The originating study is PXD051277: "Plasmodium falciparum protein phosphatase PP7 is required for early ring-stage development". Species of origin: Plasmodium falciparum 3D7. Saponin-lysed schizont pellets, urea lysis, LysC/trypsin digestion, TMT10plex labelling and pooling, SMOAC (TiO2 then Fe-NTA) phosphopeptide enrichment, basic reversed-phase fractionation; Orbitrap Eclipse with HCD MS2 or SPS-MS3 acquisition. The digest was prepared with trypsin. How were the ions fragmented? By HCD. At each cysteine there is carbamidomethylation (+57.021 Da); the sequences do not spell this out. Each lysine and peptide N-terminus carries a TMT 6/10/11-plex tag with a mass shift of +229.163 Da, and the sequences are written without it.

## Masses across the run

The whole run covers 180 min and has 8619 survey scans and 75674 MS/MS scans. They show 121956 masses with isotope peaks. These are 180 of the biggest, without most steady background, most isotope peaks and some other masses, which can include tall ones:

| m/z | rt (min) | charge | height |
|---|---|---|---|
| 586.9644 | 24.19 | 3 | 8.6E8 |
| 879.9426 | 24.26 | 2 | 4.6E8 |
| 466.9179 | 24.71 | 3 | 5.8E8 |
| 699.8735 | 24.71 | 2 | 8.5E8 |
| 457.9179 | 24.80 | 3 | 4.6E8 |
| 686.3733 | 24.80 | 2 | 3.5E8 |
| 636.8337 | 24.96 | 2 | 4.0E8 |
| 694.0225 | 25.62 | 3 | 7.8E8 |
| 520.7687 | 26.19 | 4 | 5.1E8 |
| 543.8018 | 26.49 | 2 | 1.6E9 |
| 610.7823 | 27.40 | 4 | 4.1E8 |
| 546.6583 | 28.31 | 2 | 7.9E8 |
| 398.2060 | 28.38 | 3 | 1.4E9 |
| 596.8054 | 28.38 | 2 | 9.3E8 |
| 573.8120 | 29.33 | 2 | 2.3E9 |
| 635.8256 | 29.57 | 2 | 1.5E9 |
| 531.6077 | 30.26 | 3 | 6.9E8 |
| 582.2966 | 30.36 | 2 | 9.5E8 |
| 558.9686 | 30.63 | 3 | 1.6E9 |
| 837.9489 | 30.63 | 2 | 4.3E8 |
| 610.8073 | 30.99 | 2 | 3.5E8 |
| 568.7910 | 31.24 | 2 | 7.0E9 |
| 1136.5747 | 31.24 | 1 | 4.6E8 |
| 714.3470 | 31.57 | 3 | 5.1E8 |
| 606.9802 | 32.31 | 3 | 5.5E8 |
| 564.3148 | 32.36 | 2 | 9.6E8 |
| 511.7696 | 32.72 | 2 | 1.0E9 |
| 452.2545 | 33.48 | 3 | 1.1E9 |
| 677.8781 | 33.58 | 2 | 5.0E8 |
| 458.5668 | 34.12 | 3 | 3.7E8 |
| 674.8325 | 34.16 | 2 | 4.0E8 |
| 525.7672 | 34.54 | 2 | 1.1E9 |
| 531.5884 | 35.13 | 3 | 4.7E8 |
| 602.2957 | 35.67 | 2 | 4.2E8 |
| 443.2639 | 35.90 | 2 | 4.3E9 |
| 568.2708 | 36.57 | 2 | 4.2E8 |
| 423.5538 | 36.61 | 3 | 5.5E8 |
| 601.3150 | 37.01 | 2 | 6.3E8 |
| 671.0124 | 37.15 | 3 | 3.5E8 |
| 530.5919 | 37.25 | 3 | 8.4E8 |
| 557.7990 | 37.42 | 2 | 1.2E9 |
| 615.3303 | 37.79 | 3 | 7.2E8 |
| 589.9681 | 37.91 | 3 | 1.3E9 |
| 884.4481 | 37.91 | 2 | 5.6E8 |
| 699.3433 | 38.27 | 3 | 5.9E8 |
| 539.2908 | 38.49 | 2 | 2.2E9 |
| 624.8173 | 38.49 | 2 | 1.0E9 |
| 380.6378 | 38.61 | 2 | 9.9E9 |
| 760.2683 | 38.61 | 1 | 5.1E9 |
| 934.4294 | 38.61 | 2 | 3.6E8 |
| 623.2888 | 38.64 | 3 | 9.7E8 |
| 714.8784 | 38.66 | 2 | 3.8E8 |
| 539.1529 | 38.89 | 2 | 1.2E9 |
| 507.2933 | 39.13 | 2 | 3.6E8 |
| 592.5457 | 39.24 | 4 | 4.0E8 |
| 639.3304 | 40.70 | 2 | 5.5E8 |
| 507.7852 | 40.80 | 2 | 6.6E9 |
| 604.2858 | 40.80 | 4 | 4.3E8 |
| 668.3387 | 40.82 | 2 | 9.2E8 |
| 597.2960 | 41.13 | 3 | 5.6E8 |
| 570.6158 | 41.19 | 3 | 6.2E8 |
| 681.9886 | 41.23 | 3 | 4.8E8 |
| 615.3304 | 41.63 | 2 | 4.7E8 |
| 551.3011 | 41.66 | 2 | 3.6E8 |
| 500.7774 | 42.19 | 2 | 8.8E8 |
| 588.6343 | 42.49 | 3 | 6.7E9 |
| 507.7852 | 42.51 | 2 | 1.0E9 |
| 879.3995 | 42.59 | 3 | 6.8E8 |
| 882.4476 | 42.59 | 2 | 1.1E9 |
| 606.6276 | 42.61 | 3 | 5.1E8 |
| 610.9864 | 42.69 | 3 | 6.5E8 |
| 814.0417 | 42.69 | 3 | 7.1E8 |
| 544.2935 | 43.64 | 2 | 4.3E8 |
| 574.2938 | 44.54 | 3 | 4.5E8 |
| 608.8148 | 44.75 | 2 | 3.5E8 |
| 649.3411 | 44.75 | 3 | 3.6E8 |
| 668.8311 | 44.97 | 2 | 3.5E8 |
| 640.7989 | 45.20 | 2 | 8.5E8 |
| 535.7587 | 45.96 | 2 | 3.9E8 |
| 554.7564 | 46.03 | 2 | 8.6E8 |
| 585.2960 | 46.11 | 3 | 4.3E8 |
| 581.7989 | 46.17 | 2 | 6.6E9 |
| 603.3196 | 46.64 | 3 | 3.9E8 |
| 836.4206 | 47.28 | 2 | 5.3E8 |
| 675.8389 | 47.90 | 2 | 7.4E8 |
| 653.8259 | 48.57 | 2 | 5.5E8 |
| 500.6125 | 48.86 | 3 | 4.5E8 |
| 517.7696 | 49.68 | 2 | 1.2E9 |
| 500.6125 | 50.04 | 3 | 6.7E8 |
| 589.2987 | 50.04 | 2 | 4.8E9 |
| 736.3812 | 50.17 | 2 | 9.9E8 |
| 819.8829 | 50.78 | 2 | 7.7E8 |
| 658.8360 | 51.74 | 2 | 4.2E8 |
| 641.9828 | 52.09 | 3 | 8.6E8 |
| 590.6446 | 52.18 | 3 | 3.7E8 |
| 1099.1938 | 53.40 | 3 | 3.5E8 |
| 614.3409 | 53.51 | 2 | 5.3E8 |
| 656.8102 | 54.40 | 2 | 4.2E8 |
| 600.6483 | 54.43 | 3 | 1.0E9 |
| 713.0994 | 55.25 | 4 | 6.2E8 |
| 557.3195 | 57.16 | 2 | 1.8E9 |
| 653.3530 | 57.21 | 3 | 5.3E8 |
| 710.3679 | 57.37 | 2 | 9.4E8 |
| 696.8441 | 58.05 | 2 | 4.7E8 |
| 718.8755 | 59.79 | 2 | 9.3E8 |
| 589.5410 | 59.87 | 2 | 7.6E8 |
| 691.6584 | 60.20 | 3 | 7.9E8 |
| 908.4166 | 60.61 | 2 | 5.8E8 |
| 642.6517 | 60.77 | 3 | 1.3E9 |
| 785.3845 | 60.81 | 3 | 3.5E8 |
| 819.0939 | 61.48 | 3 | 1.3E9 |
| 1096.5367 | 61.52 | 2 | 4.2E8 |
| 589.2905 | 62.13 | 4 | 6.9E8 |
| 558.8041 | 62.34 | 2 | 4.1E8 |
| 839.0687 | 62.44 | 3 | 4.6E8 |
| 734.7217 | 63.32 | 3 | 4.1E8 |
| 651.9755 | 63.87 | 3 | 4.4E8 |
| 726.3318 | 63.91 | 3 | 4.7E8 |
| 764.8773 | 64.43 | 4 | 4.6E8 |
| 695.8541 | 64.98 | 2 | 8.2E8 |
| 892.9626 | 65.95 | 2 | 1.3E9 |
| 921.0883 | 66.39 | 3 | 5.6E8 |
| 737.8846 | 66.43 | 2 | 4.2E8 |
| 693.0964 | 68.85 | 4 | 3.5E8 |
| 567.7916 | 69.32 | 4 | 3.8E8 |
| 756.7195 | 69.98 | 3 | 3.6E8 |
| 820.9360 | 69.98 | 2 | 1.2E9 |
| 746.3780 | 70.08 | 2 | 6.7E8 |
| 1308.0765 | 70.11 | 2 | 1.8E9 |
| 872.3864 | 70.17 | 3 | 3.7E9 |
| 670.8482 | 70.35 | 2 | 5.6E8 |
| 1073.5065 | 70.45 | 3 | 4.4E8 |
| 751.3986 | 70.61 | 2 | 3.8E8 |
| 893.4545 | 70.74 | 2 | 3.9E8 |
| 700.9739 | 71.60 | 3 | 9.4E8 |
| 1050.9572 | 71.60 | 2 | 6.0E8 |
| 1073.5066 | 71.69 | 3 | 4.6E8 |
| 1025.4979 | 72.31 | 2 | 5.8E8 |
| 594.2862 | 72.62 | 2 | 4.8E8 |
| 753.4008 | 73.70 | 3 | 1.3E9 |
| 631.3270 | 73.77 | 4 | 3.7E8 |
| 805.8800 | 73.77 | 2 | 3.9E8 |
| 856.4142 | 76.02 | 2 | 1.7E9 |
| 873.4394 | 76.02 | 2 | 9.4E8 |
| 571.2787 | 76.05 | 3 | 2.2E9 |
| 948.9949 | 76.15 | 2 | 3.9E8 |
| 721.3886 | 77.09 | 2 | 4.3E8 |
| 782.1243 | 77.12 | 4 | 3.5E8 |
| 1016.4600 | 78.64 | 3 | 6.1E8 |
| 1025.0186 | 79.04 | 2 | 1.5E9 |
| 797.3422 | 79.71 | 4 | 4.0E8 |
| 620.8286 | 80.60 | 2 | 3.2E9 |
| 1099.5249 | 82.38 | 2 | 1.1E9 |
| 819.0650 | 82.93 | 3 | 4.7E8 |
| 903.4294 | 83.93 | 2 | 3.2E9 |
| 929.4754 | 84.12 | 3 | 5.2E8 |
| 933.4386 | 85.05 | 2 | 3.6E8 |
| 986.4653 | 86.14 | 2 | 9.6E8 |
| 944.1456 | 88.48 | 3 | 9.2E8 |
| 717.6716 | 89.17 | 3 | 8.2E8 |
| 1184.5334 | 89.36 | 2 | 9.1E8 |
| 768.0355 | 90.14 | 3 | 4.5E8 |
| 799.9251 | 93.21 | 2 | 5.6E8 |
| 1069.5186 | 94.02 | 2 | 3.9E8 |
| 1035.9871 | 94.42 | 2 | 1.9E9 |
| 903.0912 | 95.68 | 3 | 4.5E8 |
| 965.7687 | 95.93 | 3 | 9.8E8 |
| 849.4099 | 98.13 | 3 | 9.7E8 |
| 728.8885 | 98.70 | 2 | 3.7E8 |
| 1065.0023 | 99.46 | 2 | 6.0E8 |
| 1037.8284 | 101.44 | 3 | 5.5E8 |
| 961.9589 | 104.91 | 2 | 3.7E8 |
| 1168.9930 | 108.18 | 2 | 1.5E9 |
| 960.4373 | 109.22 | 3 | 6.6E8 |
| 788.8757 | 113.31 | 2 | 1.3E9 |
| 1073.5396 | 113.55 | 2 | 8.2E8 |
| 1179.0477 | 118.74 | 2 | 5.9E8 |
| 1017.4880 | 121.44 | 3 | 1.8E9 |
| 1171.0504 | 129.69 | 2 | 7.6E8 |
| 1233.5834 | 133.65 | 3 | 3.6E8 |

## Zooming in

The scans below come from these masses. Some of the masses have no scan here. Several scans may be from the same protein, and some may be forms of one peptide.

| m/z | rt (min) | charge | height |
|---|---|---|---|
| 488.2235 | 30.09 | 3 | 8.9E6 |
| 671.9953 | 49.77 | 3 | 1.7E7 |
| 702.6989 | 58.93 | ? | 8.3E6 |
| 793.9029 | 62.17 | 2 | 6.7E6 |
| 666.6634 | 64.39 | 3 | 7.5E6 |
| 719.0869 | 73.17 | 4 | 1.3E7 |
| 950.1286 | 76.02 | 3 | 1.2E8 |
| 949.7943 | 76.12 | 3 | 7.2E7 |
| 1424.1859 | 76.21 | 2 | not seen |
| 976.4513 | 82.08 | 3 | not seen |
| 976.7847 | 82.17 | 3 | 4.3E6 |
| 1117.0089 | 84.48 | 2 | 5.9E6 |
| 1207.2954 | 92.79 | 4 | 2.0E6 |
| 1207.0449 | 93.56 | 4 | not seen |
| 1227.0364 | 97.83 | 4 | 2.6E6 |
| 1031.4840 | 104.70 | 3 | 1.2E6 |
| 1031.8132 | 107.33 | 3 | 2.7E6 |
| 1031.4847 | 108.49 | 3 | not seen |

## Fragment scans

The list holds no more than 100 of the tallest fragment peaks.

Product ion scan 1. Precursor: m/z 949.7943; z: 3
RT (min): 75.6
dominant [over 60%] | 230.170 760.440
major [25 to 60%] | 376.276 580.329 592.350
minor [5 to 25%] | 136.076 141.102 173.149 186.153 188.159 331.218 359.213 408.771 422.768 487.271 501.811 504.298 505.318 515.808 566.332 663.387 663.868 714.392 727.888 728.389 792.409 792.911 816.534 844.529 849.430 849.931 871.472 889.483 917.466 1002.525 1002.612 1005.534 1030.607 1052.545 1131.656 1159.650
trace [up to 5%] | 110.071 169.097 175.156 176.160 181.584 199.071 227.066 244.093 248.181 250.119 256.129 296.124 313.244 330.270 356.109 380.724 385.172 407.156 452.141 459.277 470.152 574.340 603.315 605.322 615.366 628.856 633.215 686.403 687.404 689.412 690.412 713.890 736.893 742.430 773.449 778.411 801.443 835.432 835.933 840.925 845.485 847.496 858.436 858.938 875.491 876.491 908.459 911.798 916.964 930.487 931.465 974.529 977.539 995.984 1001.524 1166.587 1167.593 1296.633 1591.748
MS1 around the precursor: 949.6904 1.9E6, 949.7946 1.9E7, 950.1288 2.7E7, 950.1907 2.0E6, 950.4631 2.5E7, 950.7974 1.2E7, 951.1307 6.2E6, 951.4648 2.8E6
What it could be:
1. EQKWEPS(+79.97)EENYEPASEK 99%
Fragment annotation: 376.276 = y1; 505.318 = y2; 592.350 = y3; 663.387 = y4; 760.440 = y5; 380.724 = y5²⁺; 889.483 = y6; 1052.545 = y7; 1166.587 = y8; 359.213 = b1; 487.271 = b2; 844.529 = b3; 422.768 = b3²⁺; 1030.607 = b4; 515.808 = b4²⁺; 1159.650 = b5; 580.329 = b5²⁺; 628.856 = b6²⁺; 574.340 = y3-H2O; 742.430 = y5-H2O; 871.472 = y6-H2O; 727.888 = b8-H3PO4²⁺; 792.409 = b9-H3PO4²⁺; 849.430 = b10-H3PO4²⁺; 331.218 = a1; 459.277 = a2; 816.534 = a3; 1002.612 = a4; 1131.656 = a5; 141.102 = int PA-CO; 169.097 = int PA; 244.093 = int EN; 256.129 = int PAS; 385.172 = int EPAS; 407.156 = int ENY; 801.443 = int QKWE; 136.076 = immonium Y; 230.170 = tag ion; 728.389 = b8-H3PO4²⁺ iso1; 792.911 = b9-H3PO4²⁺ iso1; 849.931 = b10-H3PO4²⁺ iso1; 1167.593 = y8 iso1

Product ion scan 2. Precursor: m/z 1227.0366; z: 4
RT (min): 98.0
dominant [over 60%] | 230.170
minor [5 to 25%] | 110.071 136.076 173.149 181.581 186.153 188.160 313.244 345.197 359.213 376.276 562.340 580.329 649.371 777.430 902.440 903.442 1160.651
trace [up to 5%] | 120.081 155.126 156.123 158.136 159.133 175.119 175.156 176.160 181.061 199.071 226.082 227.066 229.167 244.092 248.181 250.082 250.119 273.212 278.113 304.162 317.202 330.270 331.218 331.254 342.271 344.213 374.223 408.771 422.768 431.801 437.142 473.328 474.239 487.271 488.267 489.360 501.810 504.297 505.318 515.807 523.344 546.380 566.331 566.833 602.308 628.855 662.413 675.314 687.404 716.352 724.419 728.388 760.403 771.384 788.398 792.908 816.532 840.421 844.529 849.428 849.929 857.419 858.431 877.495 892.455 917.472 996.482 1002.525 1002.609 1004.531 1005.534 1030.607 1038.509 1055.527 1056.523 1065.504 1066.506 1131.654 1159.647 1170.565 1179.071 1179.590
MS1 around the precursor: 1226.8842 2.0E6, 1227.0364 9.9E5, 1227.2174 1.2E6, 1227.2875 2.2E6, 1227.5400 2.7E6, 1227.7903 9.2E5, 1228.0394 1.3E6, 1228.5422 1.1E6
What it could be:
1. EQKWEPS(+79.97)EENY(+79.97)EPAS(+79.97)EKCETLDENYDQSGEK 25%
2. EQKWEPS(+79.97)EENYEPAS(+79.97)EKCET(+79.97)LDENYDQSGEK 20%
3. EQKWEPS(+79.97)EENY(+79.97)EPASEKCET(+79.97)LDENYDQSGEK 15%
4. EQKWEPSEENY(+79.97)EPAS(+79.97)EKCET(+79.97)LDENYDQSGEK 10%
Fragment annotation for the leading candidate: 376.276 = y1; 505.318 = y2; 562.340 = y3; 649.371 = y4; 777.430 = y5; 892.455 = y6; 1055.527 = y7; 359.213 = b1; 487.271 = b2; 844.529 = b3; 422.768 = b3²⁺; 1030.607 = b4; 515.807 = b4²⁺; 1159.647 = b5; 580.329 = b5²⁺; 628.855 = b6²⁺; 760.403 = y5-NH3; 849.428 = b10-H3PO4²⁺; 331.218 = a1; 816.532 = a3; 1002.609 = a4; 1131.654 = a5; 136.076 = immonium Y; 230.170 = tag ion; 1056.523 = y7 iso1; 1160.651 = b5 iso1

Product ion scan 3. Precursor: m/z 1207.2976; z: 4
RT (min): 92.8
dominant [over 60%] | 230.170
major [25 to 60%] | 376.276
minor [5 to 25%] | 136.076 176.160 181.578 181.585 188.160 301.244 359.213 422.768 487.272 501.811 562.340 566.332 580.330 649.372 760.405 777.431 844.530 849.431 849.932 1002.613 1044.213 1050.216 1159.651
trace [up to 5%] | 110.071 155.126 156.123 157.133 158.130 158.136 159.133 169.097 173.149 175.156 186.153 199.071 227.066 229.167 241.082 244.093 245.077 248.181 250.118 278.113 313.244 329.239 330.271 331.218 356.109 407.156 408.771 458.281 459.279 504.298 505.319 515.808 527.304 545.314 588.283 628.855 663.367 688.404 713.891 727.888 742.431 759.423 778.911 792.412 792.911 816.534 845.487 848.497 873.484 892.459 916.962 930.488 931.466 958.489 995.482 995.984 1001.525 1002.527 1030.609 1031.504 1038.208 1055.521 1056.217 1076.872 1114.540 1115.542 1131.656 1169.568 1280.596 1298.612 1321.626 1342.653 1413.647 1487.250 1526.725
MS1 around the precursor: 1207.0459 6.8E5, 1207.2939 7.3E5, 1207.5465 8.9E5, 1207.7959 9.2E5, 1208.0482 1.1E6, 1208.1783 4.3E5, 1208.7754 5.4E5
What it could be:
1. EQKWEPS(+79.97)EENYEPAS(+79.97)EKCETLDENYDQSGEK picked at isotope +1 65%
2. EQKWEPS(+79.97)EENYEPASEKCET(+79.97)LDENYDQSGEK picked at isotope +1 30%
3. EQKWEPS(+79.97)EENY(+79.97)EPASEKCETLDENYDQSGEK picked at isotope +1 5%
Fragment annotation for the leading candidate: 376.276 = y1; 505.319 = y2; 562.340 = y3; 649.372 = y4; 777.431 = y5; 892.459 = y6; 1055.521 = y7; 1169.568 = y8; 1298.612 = y9; 1526.725 = y11; 359.213 = b1; 487.272 = b2; 844.530 = b3; 422.768 = b3²⁺; 1030.609 = b4; 515.808 = b4²⁺; 1159.651 = b5; 580.330 = b5²⁺; 628.855 = b6²⁺; 545.314 = y3-NH3; 759.423 = y5-H2O; 760.405 = y5-NH3; 1280.596 = y9-H2O; 663.367 = b7-H3PO4²⁺; 727.888 = b8-H3PO4²⁺; 792.412 = b9-H3PO4²⁺; 849.431 = b10-H3PO4²⁺; 995.482 = b12-H3PO4²⁺; 331.218 = a1; 459.279 = a2; 816.534 = a3; 1002.613 = a4; 1131.656 = a5; 407.156 = int ENY; 136.076 = immonium Y; 230.170 = tag ion; 792.911 = b9-H3PO4²⁺ iso1; 849.932 = b10-H3PO4²⁺ iso1; 995.984 = b12-H3PO4²⁺ iso1

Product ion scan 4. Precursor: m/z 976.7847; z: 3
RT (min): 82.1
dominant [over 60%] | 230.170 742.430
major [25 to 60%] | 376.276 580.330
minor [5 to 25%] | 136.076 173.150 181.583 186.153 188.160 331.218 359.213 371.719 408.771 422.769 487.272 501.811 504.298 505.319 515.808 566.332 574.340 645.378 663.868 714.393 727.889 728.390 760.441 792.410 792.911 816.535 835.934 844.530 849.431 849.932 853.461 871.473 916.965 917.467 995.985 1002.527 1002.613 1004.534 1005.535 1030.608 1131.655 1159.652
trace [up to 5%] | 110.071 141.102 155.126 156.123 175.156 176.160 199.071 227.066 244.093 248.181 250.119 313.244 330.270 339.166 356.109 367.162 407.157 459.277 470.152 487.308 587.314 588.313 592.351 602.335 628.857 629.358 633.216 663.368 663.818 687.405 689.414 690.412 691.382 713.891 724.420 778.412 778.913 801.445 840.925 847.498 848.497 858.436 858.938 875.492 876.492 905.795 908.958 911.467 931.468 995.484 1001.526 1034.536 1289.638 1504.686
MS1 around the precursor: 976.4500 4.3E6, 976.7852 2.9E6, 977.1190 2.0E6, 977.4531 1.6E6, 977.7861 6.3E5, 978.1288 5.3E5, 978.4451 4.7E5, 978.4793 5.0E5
What it could be:
1. EQKWEPS(+79.97)EENYEPAS(+79.97)EK picked at isotope +1 99%
Fragment annotation: 376.276 = y1; 505.319 = y2; 359.213 = b1; 487.272 = b2; 844.530 = b3; 422.769 = b3²⁺; 1030.608 = b4; 515.808 = b4²⁺; 1159.652 = b5; 580.330 = b5²⁺; 628.857 = b6²⁺; 487.308 = y2-H2O; 574.340 = y3-H3PO4; 645.378 = y4-H3PO4; 742.430 = y5-H3PO4; 371.719 = y5-H3PO4²⁺; 871.473 = y6-H3PO4; 1034.536 = y7-H3PO4; 663.368 = b7-H3PO4²⁺; 727.889 = b8-H3PO4²⁺; 792.410 = b9-H3PO4²⁺; 849.431 = b10-H3PO4²⁺; 995.484 = b12-H3PO4²⁺; 331.218 = a1; 459.277 = a2; 816.535 = a3; 1002.613 = a4; 1131.655 = a5; 244.093 = int EN; 407.157 = int ENY; 801.445 = int QKWE; 136.076 = immonium Y; 230.170 = tag ion; 629.358 = b6²⁺ iso1; 663.868 = b7-H3PO4²⁺ iso1; 728.390 = b8-H3PO4²⁺ iso1; 792.911 = b9-H3PO4²⁺ iso1; 849.932 = b10-H3PO4²⁺ iso1; 995.985 = b12-H3PO4²⁺ iso1

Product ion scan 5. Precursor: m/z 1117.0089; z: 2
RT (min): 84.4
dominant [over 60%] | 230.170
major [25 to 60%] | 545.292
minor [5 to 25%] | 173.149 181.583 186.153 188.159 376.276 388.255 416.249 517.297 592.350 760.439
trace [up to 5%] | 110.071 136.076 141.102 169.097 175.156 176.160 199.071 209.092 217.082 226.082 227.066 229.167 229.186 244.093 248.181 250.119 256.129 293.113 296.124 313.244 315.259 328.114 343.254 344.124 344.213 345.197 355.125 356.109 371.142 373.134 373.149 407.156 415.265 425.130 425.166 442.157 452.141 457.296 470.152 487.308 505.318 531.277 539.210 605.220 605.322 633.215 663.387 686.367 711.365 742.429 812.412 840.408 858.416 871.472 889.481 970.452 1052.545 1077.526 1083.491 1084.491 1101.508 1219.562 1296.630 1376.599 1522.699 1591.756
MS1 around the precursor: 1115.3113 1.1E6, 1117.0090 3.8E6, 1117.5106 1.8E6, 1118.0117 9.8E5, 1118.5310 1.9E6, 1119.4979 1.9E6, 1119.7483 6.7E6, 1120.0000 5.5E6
Compared with scan 1, this peptide measures about 614.36 Da lighter. Recurring here: that scan's y1, y2, y3, y4, y5, y6 and y7. Moved by the same mass: scan 1's b4 to 416.249 (b1 here), b5 to 545.292 (b2 here).
What it could be:
1. WEPS(+79.97)EENYEPASEK 60%
2. WEPSEENY(+79.97)EPASEK 35%
Fragment annotation for the leading candidate: 376.276 = y1; 505.318 = y2; 592.350 = y3; 663.387 = y4; 760.439 = y5; 889.481 = y6; 1052.545 = y7; 416.249 = b1; 545.292 = b2; 487.308 = y2-H2O; 742.429 = y5-H2O; 871.472 = y6-H2O; 711.365 = b4-H3PO4; 840.408 = b5-H3PO4; 1083.491 = b7-H3PO4; 388.255 = a1; 517.297 = a2; 256.129 = int PAS; 355.125 = int EEN-H2O; 373.134 = int EEN; 407.156 = int ENY; 136.076 = immonium Y; 230.170 = tag ion; 1084.491 = b7-H3PO4 iso1

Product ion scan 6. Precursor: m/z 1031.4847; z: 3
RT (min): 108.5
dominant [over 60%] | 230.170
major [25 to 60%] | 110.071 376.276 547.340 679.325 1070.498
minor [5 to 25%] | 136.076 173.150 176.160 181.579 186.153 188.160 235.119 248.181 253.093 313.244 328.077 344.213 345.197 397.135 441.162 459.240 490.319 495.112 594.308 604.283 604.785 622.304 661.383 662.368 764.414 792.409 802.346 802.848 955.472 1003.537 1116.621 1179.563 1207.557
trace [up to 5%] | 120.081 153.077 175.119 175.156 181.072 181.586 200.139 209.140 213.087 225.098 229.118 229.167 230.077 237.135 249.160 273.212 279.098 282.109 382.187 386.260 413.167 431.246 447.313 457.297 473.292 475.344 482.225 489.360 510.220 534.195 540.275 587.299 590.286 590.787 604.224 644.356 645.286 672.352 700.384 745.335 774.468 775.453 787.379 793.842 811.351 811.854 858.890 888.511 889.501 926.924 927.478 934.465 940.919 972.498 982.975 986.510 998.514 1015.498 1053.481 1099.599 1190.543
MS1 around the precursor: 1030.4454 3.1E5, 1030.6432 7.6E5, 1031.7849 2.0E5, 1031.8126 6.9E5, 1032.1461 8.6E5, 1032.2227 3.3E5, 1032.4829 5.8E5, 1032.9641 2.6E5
What it could be:
1. DNYGLYDHPS(+79.97)DDLYLNNINGNK 85%
2. DNYGLYDHPSDDLY(+79.97)LNNINGNK 15%
Fragment annotation for the leading candidate: 376.276 = y1; 490.319 = y2; 547.340 = y3; 661.383 = y4; 774.468 = y5; 888.511 = y6; 345.197 = b1; 459.240 = b2; 622.304 = b3; 679.325 = b4; 792.409 = b5; 955.472 = b6; 1070.498 = b7; 1207.557 = b8; 604.283 = b8²⁺; 473.292 = y2-NH3; 644.356 = y4-NH3; 1053.481 = b7-NH3; 802.346 = b12-H3PO4²⁺; 858.890 = b13-H3PO4²⁺; 431.246 = a2; 594.308 = a3; 764.414 = a5; 927.478 = a6; 1179.563 = a8; 225.098 = int DH-CO; 229.118 = int DL; 235.119 = int HP; 253.093 = int DH; 279.098 = int YD; 495.112 = int PS(+79.97)DD; 110.071 = immonium H; 136.076 = immonium Y; 230.170 = tag ion; 604.785 = b8²⁺ iso1; 802.848 = b12-H3PO4²⁺ iso1

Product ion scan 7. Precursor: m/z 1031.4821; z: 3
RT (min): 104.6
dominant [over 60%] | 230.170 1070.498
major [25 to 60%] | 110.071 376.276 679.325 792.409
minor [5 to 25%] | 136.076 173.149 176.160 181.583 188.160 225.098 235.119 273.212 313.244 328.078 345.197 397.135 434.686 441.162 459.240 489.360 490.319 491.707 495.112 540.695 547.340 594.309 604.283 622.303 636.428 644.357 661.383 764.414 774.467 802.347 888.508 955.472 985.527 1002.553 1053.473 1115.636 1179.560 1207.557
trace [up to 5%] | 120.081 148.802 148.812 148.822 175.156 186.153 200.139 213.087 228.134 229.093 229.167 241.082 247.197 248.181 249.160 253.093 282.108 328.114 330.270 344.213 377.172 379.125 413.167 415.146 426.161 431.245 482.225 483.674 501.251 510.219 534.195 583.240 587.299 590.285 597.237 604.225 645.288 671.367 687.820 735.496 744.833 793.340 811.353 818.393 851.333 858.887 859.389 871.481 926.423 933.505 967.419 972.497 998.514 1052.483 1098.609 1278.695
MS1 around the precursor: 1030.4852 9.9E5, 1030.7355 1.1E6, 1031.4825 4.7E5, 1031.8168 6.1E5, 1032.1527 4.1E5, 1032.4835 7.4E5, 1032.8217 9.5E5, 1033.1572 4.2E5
The same precursor as scan 6, but 4 min earlier. Shared peaks include that scan's b8, b8²⁺, y1, y2, y3, y4, y5 and y6.
What it could be:
1. DNYGLYDHPS(+79.97)DDLYLNNINGNK 99%
Fragment annotation: 376.276 = y1; 490.319 = y2; 547.340 = y3; 661.383 = y4; 774.467 = y5; 888.508 = y6; 1002.553 = y7; 1115.636 = y8; 1278.695 = y9; 345.197 = b1; 459.240 = b2; 622.303 = b3; 679.325 = b4; 792.409 = b5; 955.472 = b6; 1070.498 = b7; 1207.557 = b8; 604.283 = b8²⁺; 851.333 = b12²⁺; 644.357 = y4-NH3; 871.481 = y6-NH3; 985.527 = y7-NH3; 1098.609 = y8-NH3; 1052.483 = b7-H2O; 1053.473 = b7-NH3; 744.833 = b11-H3PO4²⁺; 802.347 = b12-H3PO4²⁺; 858.887 = b13-H3PO4²⁺; 431.245 = a2; 594.309 = a3; 764.414 = a5; 1179.560 = a8; 200.139 = int LN-CO; 225.098 = int DH-CO; 228.134 = int LN; 229.093 = int NN; 235.119 = int HP; 253.093 = int DH; 495.112 = int PS(+79.97)DD; 110.071 = immonium H; 136.076 = immonium Y; 230.170 = tag ion; 859.389 = b13-H3PO4²⁺ iso1

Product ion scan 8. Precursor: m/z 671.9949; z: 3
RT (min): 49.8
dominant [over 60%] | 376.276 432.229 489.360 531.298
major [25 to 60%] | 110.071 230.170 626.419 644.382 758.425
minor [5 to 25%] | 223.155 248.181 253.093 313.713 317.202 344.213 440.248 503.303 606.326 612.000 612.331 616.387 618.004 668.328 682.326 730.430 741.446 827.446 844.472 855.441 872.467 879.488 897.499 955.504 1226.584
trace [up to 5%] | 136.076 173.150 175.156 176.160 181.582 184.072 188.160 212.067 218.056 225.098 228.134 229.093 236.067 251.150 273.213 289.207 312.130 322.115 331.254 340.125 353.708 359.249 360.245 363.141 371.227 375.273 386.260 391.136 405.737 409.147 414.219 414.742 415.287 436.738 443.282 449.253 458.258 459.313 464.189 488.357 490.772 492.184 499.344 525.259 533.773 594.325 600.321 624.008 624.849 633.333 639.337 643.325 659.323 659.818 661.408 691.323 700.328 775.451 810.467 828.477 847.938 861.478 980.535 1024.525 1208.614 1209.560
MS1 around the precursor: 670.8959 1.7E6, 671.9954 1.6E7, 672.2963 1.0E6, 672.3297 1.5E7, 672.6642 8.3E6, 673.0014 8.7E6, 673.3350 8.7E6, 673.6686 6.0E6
What it could be:
1. SDVINNM(+15.99)S(+79.97)SDHIK 95%
2. SDVINNM(+15.99)SS(+79.97)DHIK 5%
Fragment annotation for the leading candidate: 376.276 = y1; 489.360 = y2; 626.419 = y3; 313.713 = y3²⁺; 741.446 = y4; 371.227 = y4²⁺; 828.477 = y5; 414.742 = y5²⁺; 317.202 = b1; 432.229 = b2; 531.298 = b3; 644.382 = b4; 758.425 = b5; 872.467 = b6; 359.249 = y1-NH3; 810.467 = y5-H2O; 405.737 = y5-H2O²⁺; 897.499 = y6-H3PO4; 449.253 = y6-H3PO4²⁺; 414.219 = b2-H2O; 855.441 = b6-NH3; 955.504 = b7-CH4SO; 289.207 = a1; 503.303 = a3; 616.387 = a4; 730.430 = a5; 844.472 = a6; 639.337 = prec-H3PO4³⁺; 223.155 = int HI-CO; 225.098 = int DH-CO; 228.134 = int IN; 229.093 = int NN; 251.150 = int HI; 253.093 = int DH; 322.115 = int SDH-H2O; 340.125 = int SDH; 110.071 = immonium H; 230.170 = tag ion

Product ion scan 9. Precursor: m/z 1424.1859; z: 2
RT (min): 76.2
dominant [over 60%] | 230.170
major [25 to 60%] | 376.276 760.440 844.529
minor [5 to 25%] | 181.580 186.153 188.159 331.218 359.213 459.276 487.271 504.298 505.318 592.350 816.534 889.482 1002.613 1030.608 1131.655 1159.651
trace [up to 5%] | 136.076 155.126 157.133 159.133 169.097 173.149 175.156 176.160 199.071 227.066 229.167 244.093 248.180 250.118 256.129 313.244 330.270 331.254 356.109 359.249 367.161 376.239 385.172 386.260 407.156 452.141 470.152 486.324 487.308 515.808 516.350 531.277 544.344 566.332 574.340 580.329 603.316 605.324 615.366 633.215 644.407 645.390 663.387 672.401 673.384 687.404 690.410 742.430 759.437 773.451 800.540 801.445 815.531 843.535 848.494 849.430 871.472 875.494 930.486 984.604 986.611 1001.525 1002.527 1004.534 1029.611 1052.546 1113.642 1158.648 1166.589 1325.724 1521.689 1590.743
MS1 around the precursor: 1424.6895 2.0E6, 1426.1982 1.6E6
Same neutral mass as scan 1, in a different charge state. Recurring here: scan 1's y1, y2, y3, y4, y5, y6, y7 and y8.
What it could be:
1. EQKWEPS(+79.97)EENYEPASEK 99%
Fragment annotation: 376.276 = y1; 505.318 = y2; 592.350 = y3; 663.387 = y4; 760.440 = y5; 889.482 = y6; 1052.546 = y7; 1166.589 = y8; 359.213 = b1; 487.271 = b2; 844.529 = b3; 1030.608 = b4; 1159.651 = b5; 359.249 = y1-NH3; 487.308 = y2-H2O; 574.340 = y3-H2O; 742.430 = y5-H2O; 871.472 = y6-H2O; 1590.743 = y12-H3PO4; 1325.724 = b7-H3PO4; 849.430 = b10-H3PO4²⁺; 331.218 = a1; 459.276 = a2; 816.534 = a3; 1002.613 = a4; 1131.655 = a5; 169.097 = int PA; 244.093 = int EN; 256.129 = int PAS; 385.172 = int EPAS; 407.156 = int ENY; 486.324 = int QK; 516.350 = int KW-CO; 544.344 = int KW; 672.401 = int QKW; 673.384 = int KWE; 801.445 = int QKWE; 136.076 = immonium Y; 230.170 = tag ion

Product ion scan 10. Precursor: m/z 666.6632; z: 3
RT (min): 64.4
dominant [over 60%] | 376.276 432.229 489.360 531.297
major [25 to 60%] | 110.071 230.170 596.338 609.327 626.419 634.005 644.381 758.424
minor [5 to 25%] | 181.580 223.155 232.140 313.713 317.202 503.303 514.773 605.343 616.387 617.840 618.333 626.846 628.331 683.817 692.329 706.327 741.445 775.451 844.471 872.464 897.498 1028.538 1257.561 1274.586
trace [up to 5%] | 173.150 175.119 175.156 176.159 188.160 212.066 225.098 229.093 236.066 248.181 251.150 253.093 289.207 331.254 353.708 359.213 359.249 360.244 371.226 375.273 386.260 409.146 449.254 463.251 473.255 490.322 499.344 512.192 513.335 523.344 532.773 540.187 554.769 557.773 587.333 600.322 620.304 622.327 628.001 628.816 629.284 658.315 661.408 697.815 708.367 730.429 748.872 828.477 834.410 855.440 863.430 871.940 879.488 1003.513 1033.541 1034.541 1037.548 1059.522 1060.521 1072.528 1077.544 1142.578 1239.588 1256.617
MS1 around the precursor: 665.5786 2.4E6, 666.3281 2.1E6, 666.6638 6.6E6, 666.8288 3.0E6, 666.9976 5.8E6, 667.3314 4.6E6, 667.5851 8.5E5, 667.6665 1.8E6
Compared with scan 8, this peptide measures about 16.00 Da lighter. The peaks in common include scan 8's b6, y1, y2, y3, y3²⁺, y4, y4²⁺ and y5.
What it could be:
1. SDVINNMS(+79.97)SDHIK 98%
Fragment annotation: 376.276 = y1; 489.360 = y2; 626.419 = y3; 313.713 = y3²⁺; 741.445 = y4; 371.226 = y4²⁺; 828.477 = y5; 317.202 = b1; 432.229 = b2; 531.297 = b3; 644.381 = b4; 758.424 = b5; 872.464 = b6; 1003.513 = b7; 359.249 = y1-NH3; 897.498 = y6-H3PO4; 449.254 = y6-H3PO4²⁺; 1028.538 = y7-H3PO4; 514.773 = y7-H3PO4²⁺; 1142.578 = y8-H3PO4; 1256.617 = y9-H3PO4; 628.816 = y9-H3PO4²⁺; 855.440 = b6-NH3; 1072.528 = b8-H3PO4; 1274.586 = b10-H3PO4; 706.327 = b11-H3PO4²⁺; 289.207 = a1; 503.303 = a3; 616.387 = a4; 730.429 = a5; 844.471 = a6; 634.005 = prec-H3PO4³⁺; 223.155 = int HI-CO; 225.098 = int DH-CO; 229.093 = int NN; 251.150 = int HI; 253.093 = int DH; 110.071 = immonium H; 230.170 = tag ion

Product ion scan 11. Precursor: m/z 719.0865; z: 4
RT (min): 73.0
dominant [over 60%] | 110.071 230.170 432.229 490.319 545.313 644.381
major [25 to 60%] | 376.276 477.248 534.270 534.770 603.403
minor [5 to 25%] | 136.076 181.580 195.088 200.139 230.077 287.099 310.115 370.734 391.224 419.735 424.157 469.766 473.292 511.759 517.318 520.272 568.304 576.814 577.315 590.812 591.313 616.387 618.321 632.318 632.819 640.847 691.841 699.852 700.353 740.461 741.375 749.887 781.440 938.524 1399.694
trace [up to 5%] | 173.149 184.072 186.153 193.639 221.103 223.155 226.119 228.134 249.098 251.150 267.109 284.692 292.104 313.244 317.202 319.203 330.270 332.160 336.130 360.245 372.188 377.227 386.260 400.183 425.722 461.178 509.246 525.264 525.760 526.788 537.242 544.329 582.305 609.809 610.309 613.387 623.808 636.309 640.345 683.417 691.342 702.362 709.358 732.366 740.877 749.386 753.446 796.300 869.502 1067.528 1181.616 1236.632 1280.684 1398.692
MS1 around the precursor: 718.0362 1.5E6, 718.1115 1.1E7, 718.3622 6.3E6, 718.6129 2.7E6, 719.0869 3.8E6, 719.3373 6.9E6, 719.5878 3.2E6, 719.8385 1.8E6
What it could be:
1. SDIVHGDNIVY(+79.97)SNNS(+79.97)EHLNK 55%
2. SDIVHGDNIVYS(+79.97)NNS(+79.97)EHLNK 45%
Fragment annotation for the leading candidate: 376.276 = y1; 490.319 = y2; 603.403 = y3; 740.461 = y4; 370.734 = y4²⁺; 869.502 = y5; 317.202 = b1; 432.229 = b2; 545.313 = b3; 644.381 = b4; 781.440 = b5; 391.224 = b5²⁺; 419.735 = b6²⁺; 477.248 = b7²⁺; 1067.528 = b8; 534.270 = b8²⁺; 590.812 = b9²⁺; 640.345 = b10²⁺; 473.292 = y2-NH3; 938.524 = y6-H3PO4; 469.766 = y6-H3PO4²⁺; 526.788 = y7-H3PO4²⁺; 525.264 = b8-H2O²⁺; 525.760 = b8-NH3²⁺; 517.318 = a3; 616.387 = a4; 753.446 = a5; 195.088 = int HG; 200.139 = int NI-CO; 223.155 = int HL-CO; 228.134 = int NI; 230.077 = int DN; 249.098 = int EH-H2O; 251.150 = int HL; 267.109 = int EH; 287.099 = int GDN; 310.115 = int HGD; 400.183 = int GDNI; 424.157 = int HGDN; 110.071 = immonium H; 136.076 = immonium Y; 230.170 = tag ion; 534.770 = b8²⁺ iso1; 591.313 = b9²⁺ iso1; 640.847 = b10²⁺ iso1

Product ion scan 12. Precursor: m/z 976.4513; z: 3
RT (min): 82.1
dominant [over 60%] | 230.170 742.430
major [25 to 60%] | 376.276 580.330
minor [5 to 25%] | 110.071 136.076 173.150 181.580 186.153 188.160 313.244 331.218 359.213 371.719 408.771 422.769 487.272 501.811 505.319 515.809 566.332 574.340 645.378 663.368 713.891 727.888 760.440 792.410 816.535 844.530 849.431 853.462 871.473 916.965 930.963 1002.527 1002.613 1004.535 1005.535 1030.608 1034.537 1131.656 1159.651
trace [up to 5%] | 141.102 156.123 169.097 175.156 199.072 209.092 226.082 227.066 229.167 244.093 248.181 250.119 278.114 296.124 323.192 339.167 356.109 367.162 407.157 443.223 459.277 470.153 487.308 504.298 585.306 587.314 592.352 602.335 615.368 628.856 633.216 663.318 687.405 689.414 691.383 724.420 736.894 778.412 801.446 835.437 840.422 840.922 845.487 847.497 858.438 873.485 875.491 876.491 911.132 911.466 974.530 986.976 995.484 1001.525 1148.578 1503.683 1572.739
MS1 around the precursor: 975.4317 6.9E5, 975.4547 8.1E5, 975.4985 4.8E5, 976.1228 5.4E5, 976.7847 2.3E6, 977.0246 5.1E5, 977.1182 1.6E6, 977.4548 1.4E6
Relative to scan 1, the neutral mass is about 79.97 Da heavier. The peaks in common include that scan's b3²⁺, b4, b4²⁺, b5, b5²⁺, b6²⁺, y1 and y2.
What it could be:
1. EQKWEPS(+79.97)EENYEPAS(+79.97)EK 99%
Fragment annotation: 376.276 = y1; 505.319 = y2; 359.213 = b1; 487.272 = b2; 844.530 = b3; 422.769 = b3²⁺; 1030.608 = b4; 515.809 = b4²⁺; 1159.651 = b5; 580.330 = b5²⁺; 628.856 = b6²⁺; 487.308 = y2-H2O; 574.340 = y3-H3PO4; 645.378 = y4-H3PO4; 323.192 = y4-H3PO4²⁺; 742.430 = y5-H3PO4; 371.719 = y5-H3PO4²⁺; 871.473 = y6-H3PO4; 1034.537 = y7-H3PO4; 1148.578 = y8-H3PO4; 663.368 = b7-H3PO4²⁺; 727.888 = b8-H3PO4²⁺; 792.410 = b9-H3PO4²⁺; 849.431 = b10-H3PO4²⁺; 930.963 = b11-H3PO4²⁺; 995.484 = b12-H3PO4²⁺; 331.218 = a1; 459.277 = a2; 816.535 = a3; 1002.613 = a4; 1131.656 = a5; 141.102 = int PA-CO; 169.097 = int PA; 226.082 = int EN-H2O; 244.093 = int EN; 250.119 = int NY-CO; 278.114 = int NY; 407.157 = int ENY; 801.446 = int QKWE; 136.076 = immonium Y; 230.170 = tag ion

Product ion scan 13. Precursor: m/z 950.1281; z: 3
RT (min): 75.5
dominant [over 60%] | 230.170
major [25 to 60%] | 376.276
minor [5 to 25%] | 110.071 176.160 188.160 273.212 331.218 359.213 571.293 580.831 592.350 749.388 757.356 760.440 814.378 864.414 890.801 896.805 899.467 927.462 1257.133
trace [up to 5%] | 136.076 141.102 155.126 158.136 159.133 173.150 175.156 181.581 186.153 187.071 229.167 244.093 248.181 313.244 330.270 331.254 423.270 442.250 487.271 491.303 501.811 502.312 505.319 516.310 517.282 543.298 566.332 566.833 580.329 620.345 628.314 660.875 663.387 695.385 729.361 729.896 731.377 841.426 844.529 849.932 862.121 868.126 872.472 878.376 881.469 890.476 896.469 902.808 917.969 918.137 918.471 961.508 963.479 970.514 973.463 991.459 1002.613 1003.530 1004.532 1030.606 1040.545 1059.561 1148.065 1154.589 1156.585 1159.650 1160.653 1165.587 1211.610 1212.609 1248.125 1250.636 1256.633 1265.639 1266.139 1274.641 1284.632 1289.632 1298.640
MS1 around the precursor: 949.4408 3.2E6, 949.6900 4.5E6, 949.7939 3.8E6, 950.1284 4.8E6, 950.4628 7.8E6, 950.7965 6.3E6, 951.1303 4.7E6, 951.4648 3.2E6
What it could be:
1. EQKWEPSEENY(+79.97)EPASEK picked at isotope +1 75%
2. EQKWEPS(+79.97)EENYEPASEK picked at isotope +1 20%
Fragment annotation for the leading candidate: 376.276 = y1; 505.319 = y2; 592.350 = y3; 663.387 = y4; 760.440 = y5; 359.213 = b1; 487.271 = b2; 844.529 = b3; 1030.606 = b4; 1159.650 = b5; 580.329 = b5²⁺; 620.345 = b6-NH3²⁺; 331.218 = a1; 1002.613 = a4; 136.076 = immonium Y; 230.170 = tag ion; 580.831 = b5²⁺ iso1; 1160.653 = b5 iso1

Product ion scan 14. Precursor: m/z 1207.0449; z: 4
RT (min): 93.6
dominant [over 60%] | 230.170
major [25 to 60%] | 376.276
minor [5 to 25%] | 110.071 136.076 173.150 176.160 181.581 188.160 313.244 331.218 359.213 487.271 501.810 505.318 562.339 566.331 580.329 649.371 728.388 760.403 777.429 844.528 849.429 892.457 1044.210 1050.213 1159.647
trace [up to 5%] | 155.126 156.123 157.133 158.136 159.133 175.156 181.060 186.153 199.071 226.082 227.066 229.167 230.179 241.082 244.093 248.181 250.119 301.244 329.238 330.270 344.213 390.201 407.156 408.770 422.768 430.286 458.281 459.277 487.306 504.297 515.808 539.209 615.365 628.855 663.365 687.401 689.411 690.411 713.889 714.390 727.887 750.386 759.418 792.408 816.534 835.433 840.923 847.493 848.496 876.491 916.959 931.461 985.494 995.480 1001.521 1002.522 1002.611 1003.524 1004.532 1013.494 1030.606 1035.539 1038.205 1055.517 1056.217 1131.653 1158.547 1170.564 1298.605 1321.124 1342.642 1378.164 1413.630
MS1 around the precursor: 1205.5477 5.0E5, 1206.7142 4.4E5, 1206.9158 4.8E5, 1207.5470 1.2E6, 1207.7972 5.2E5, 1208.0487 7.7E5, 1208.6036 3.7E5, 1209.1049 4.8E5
Relative to scan 12, this peptide measures about 1897.82 Da heavier. The peaks in common include that scan's b3²⁺, b4, b4²⁺, b5, b5²⁺, b6²⁺, y1 and y2.
What it could be:
1. EQKWEPS(+79.97)EENYEPAS(+79.97)EKCETLDENYDQSGEK 60%
2. EQKWEPS(+79.97)EENYEPASEKCET(+79.97)LDENYDQSGEK 30%
3. EQKWEPS(+79.97)EENY(+79.97)EPASEKCETLDENYDQSGEK 5%
Fragment annotation for the leading candidate: 376.276 = y1; 505.318 = y2; 562.339 = y3; 649.371 = y4; 777.429 = y5; 892.457 = y6; 1055.517 = y7; 1298.605 = y9; 1413.630 = y10; 359.213 = b1; 487.271 = b2; 844.528 = b3; 422.768 = b3²⁺; 1030.606 = b4; 515.808 = b4²⁺; 1159.647 = b5; 580.329 = b5²⁺; 628.855 = b6²⁺; 487.306 = y2-H2O; 759.418 = y5-H2O; 760.403 = y5-NH3; 663.365 = b7-H3PO4²⁺; 727.887 = b8-H3PO4²⁺; 792.408 = b9-H3PO4²⁺; 849.429 = b10-H3PO4²⁺; 995.480 = b12-H3PO4²⁺; 331.218 = a1; 459.277 = a2; 816.534 = a3; 1002.611 = a4; 1131.653 = a5; 407.156 = int ENY; 136.076 = immonium Y; 230.170 = tag ion; 728.388 = b8-H3PO4²⁺ iso1

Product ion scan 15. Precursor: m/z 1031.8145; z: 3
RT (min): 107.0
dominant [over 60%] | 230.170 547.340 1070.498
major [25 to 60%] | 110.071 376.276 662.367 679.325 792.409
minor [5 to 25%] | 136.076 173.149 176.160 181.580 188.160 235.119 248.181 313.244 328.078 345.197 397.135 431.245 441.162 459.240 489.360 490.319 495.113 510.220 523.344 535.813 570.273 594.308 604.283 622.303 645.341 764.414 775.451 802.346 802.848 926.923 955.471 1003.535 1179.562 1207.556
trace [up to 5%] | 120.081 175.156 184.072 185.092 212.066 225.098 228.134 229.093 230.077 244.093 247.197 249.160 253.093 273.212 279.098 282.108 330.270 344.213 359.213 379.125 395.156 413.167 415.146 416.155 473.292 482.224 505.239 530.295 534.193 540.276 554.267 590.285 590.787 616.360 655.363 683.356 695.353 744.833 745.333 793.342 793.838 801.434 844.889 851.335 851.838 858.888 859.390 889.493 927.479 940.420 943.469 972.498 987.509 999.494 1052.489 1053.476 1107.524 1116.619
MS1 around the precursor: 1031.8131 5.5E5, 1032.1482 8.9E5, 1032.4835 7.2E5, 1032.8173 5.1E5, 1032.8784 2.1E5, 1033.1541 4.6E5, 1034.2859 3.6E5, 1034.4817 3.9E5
Compared with scan 6, the neutral mass is about 0.99 Da heavier. Recurring here: scan 6's b5, b6, b7, b8, b8²⁺, y1, y2 and y3. Moved by the same mass: scan 6's y4 to 662.367, y5 to 775.451, y6 to 889.493.
What it could be:
1. DNYGLYDHPS(+79.97)DDLYLNNIN(+0.98)GNK 90%
Fragment annotation: 376.276 = y1; 490.319 = y2; 547.340 = y3; 662.367 = y4; 775.451 = y5; 889.493 = y6; 1003.535 = y7; 1116.619 = y8; 345.197 = b1; 459.240 = b2; 622.303 = b3; 679.325 = b4; 792.409 = b5; 955.471 = b6; 1070.498 = b7; 1207.556 = b8; 604.283 = b8²⁺; 851.335 = b12²⁺; 473.292 = y2-NH3; 645.341 = y4-NH3; 1052.489 = b7-H2O; 1053.476 = b7-NH3; 744.833 = b11-H3PO4²⁺; 802.346 = b12-H3PO4²⁺; 858.888 = b13-H3PO4²⁺; 940.420 = b14-H3PO4²⁺; 431.245 = a2; 594.308 = a3; 764.414 = a5; 927.479 = a6; 1179.562 = a8; 225.098 = int DH-CO; 228.134 = int LN; 229.093 = int NN; 235.119 = int HP; 253.093 = int DH; 279.098 = int YD; 416.155 = int YDH; 495.113 = int PS(+79.97)DD; 505.239 = int YLNN; 110.071 = immonium H; 136.076 = immonium Y; 230.170 = tag ion; 745.333 = b11-H3PO4²⁺ iso1; 802.848 = b12-H3PO4²⁺ iso1; 851.838 = b12²⁺ iso1; 859.390 = b13-H3PO4²⁺ iso1

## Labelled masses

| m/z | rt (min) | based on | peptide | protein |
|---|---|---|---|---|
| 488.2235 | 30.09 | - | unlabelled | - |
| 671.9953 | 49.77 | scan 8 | SDVINNM(+15.99)S(+79.97)SDHIK (site uncertain) | Uncharacterized protein (Q9U0H9) |
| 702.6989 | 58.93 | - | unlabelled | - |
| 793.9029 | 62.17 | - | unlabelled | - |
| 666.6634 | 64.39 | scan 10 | SDVINNMS(+79.97)SDHIK | Uncharacterized protein (Q9U0H9) |
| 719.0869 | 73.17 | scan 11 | SDIVHGDNIVY(+79.97)SNNS(+79.97)EHLNK (site uncertain) | Uncharacterized protein (Q9U0H9) |
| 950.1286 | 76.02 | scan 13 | EQKWEPSEENY(+79.97)EPASEK picked at isotope +1 (site uncertain) | Uncharacterized protein (Q9U0H9) |
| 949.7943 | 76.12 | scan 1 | EQKWEPS(+79.97)EENYEPASEK | Uncharacterized protein (Q9U0H9) |
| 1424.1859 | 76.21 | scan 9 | EQKWEPS(+79.97)EENYEPASEK | Uncharacterized protein (Q9U0H9) |
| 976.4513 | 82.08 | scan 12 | EQKWEPS(+79.97)EENYEPAS(+79.97)EK | Uncharacterized protein (Q9U0H9) |
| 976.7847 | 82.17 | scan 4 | EQKWEPS(+79.97)EENYEPAS(+79.97)EK picked at isotope +1 | Uncharacterized protein (Q9U0H9) |
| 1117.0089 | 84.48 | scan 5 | WEPS(+79.97)EENYEPASEK (site uncertain) | Uncharacterized protein (Q9U0H9) |
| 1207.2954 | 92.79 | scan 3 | EQKWEPS(+79.97)EENYEPAS(+79.97)EKCETLDENYDQSGEK picked at isotope +1 (site uncertain) | Uncharacterized protein (Q9U0H9) |
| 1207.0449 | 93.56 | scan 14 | EQKWEPS(+79.97)EENYEPAS(+79.97)EKCETLDENYDQSGEK (site uncertain) | Uncharacterized protein (Q9U0H9) |
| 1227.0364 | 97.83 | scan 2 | EQKWEPS(+79.97)EENY(+79.97)EPAS(+79.97)EKCETLDENYDQSGEK (only a guess) | Uncharacterized protein (Q9U0H9), if the peptide is right |
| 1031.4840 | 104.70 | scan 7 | DNYGLYDHPS(+79.97)DDLYLNNINGNK | Uncharacterized protein (Q9U0H9) |
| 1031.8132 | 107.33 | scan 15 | DNYGLYDHPS(+79.97)DDLYLNNIN(+0.98)GNK | Uncharacterized protein (Q9U0H9) |
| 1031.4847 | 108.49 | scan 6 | DNYGLYDHPS(+79.97)DDLYLNNINGNK (site uncertain) | Uncharacterized protein (Q9U0H9) |

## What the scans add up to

- Scans 1, 3, 4, 5, 6, 7, 8, 9, 10, 11, 12, 13, 14 and 15: 6 peptides of Uncharacterized protein (PF3D7_0410900, Q9U0H9). These scans cover residues 42-72, 620-632, 663-682 and 828-849 of its 977 residues. Scan 2 may belong here too.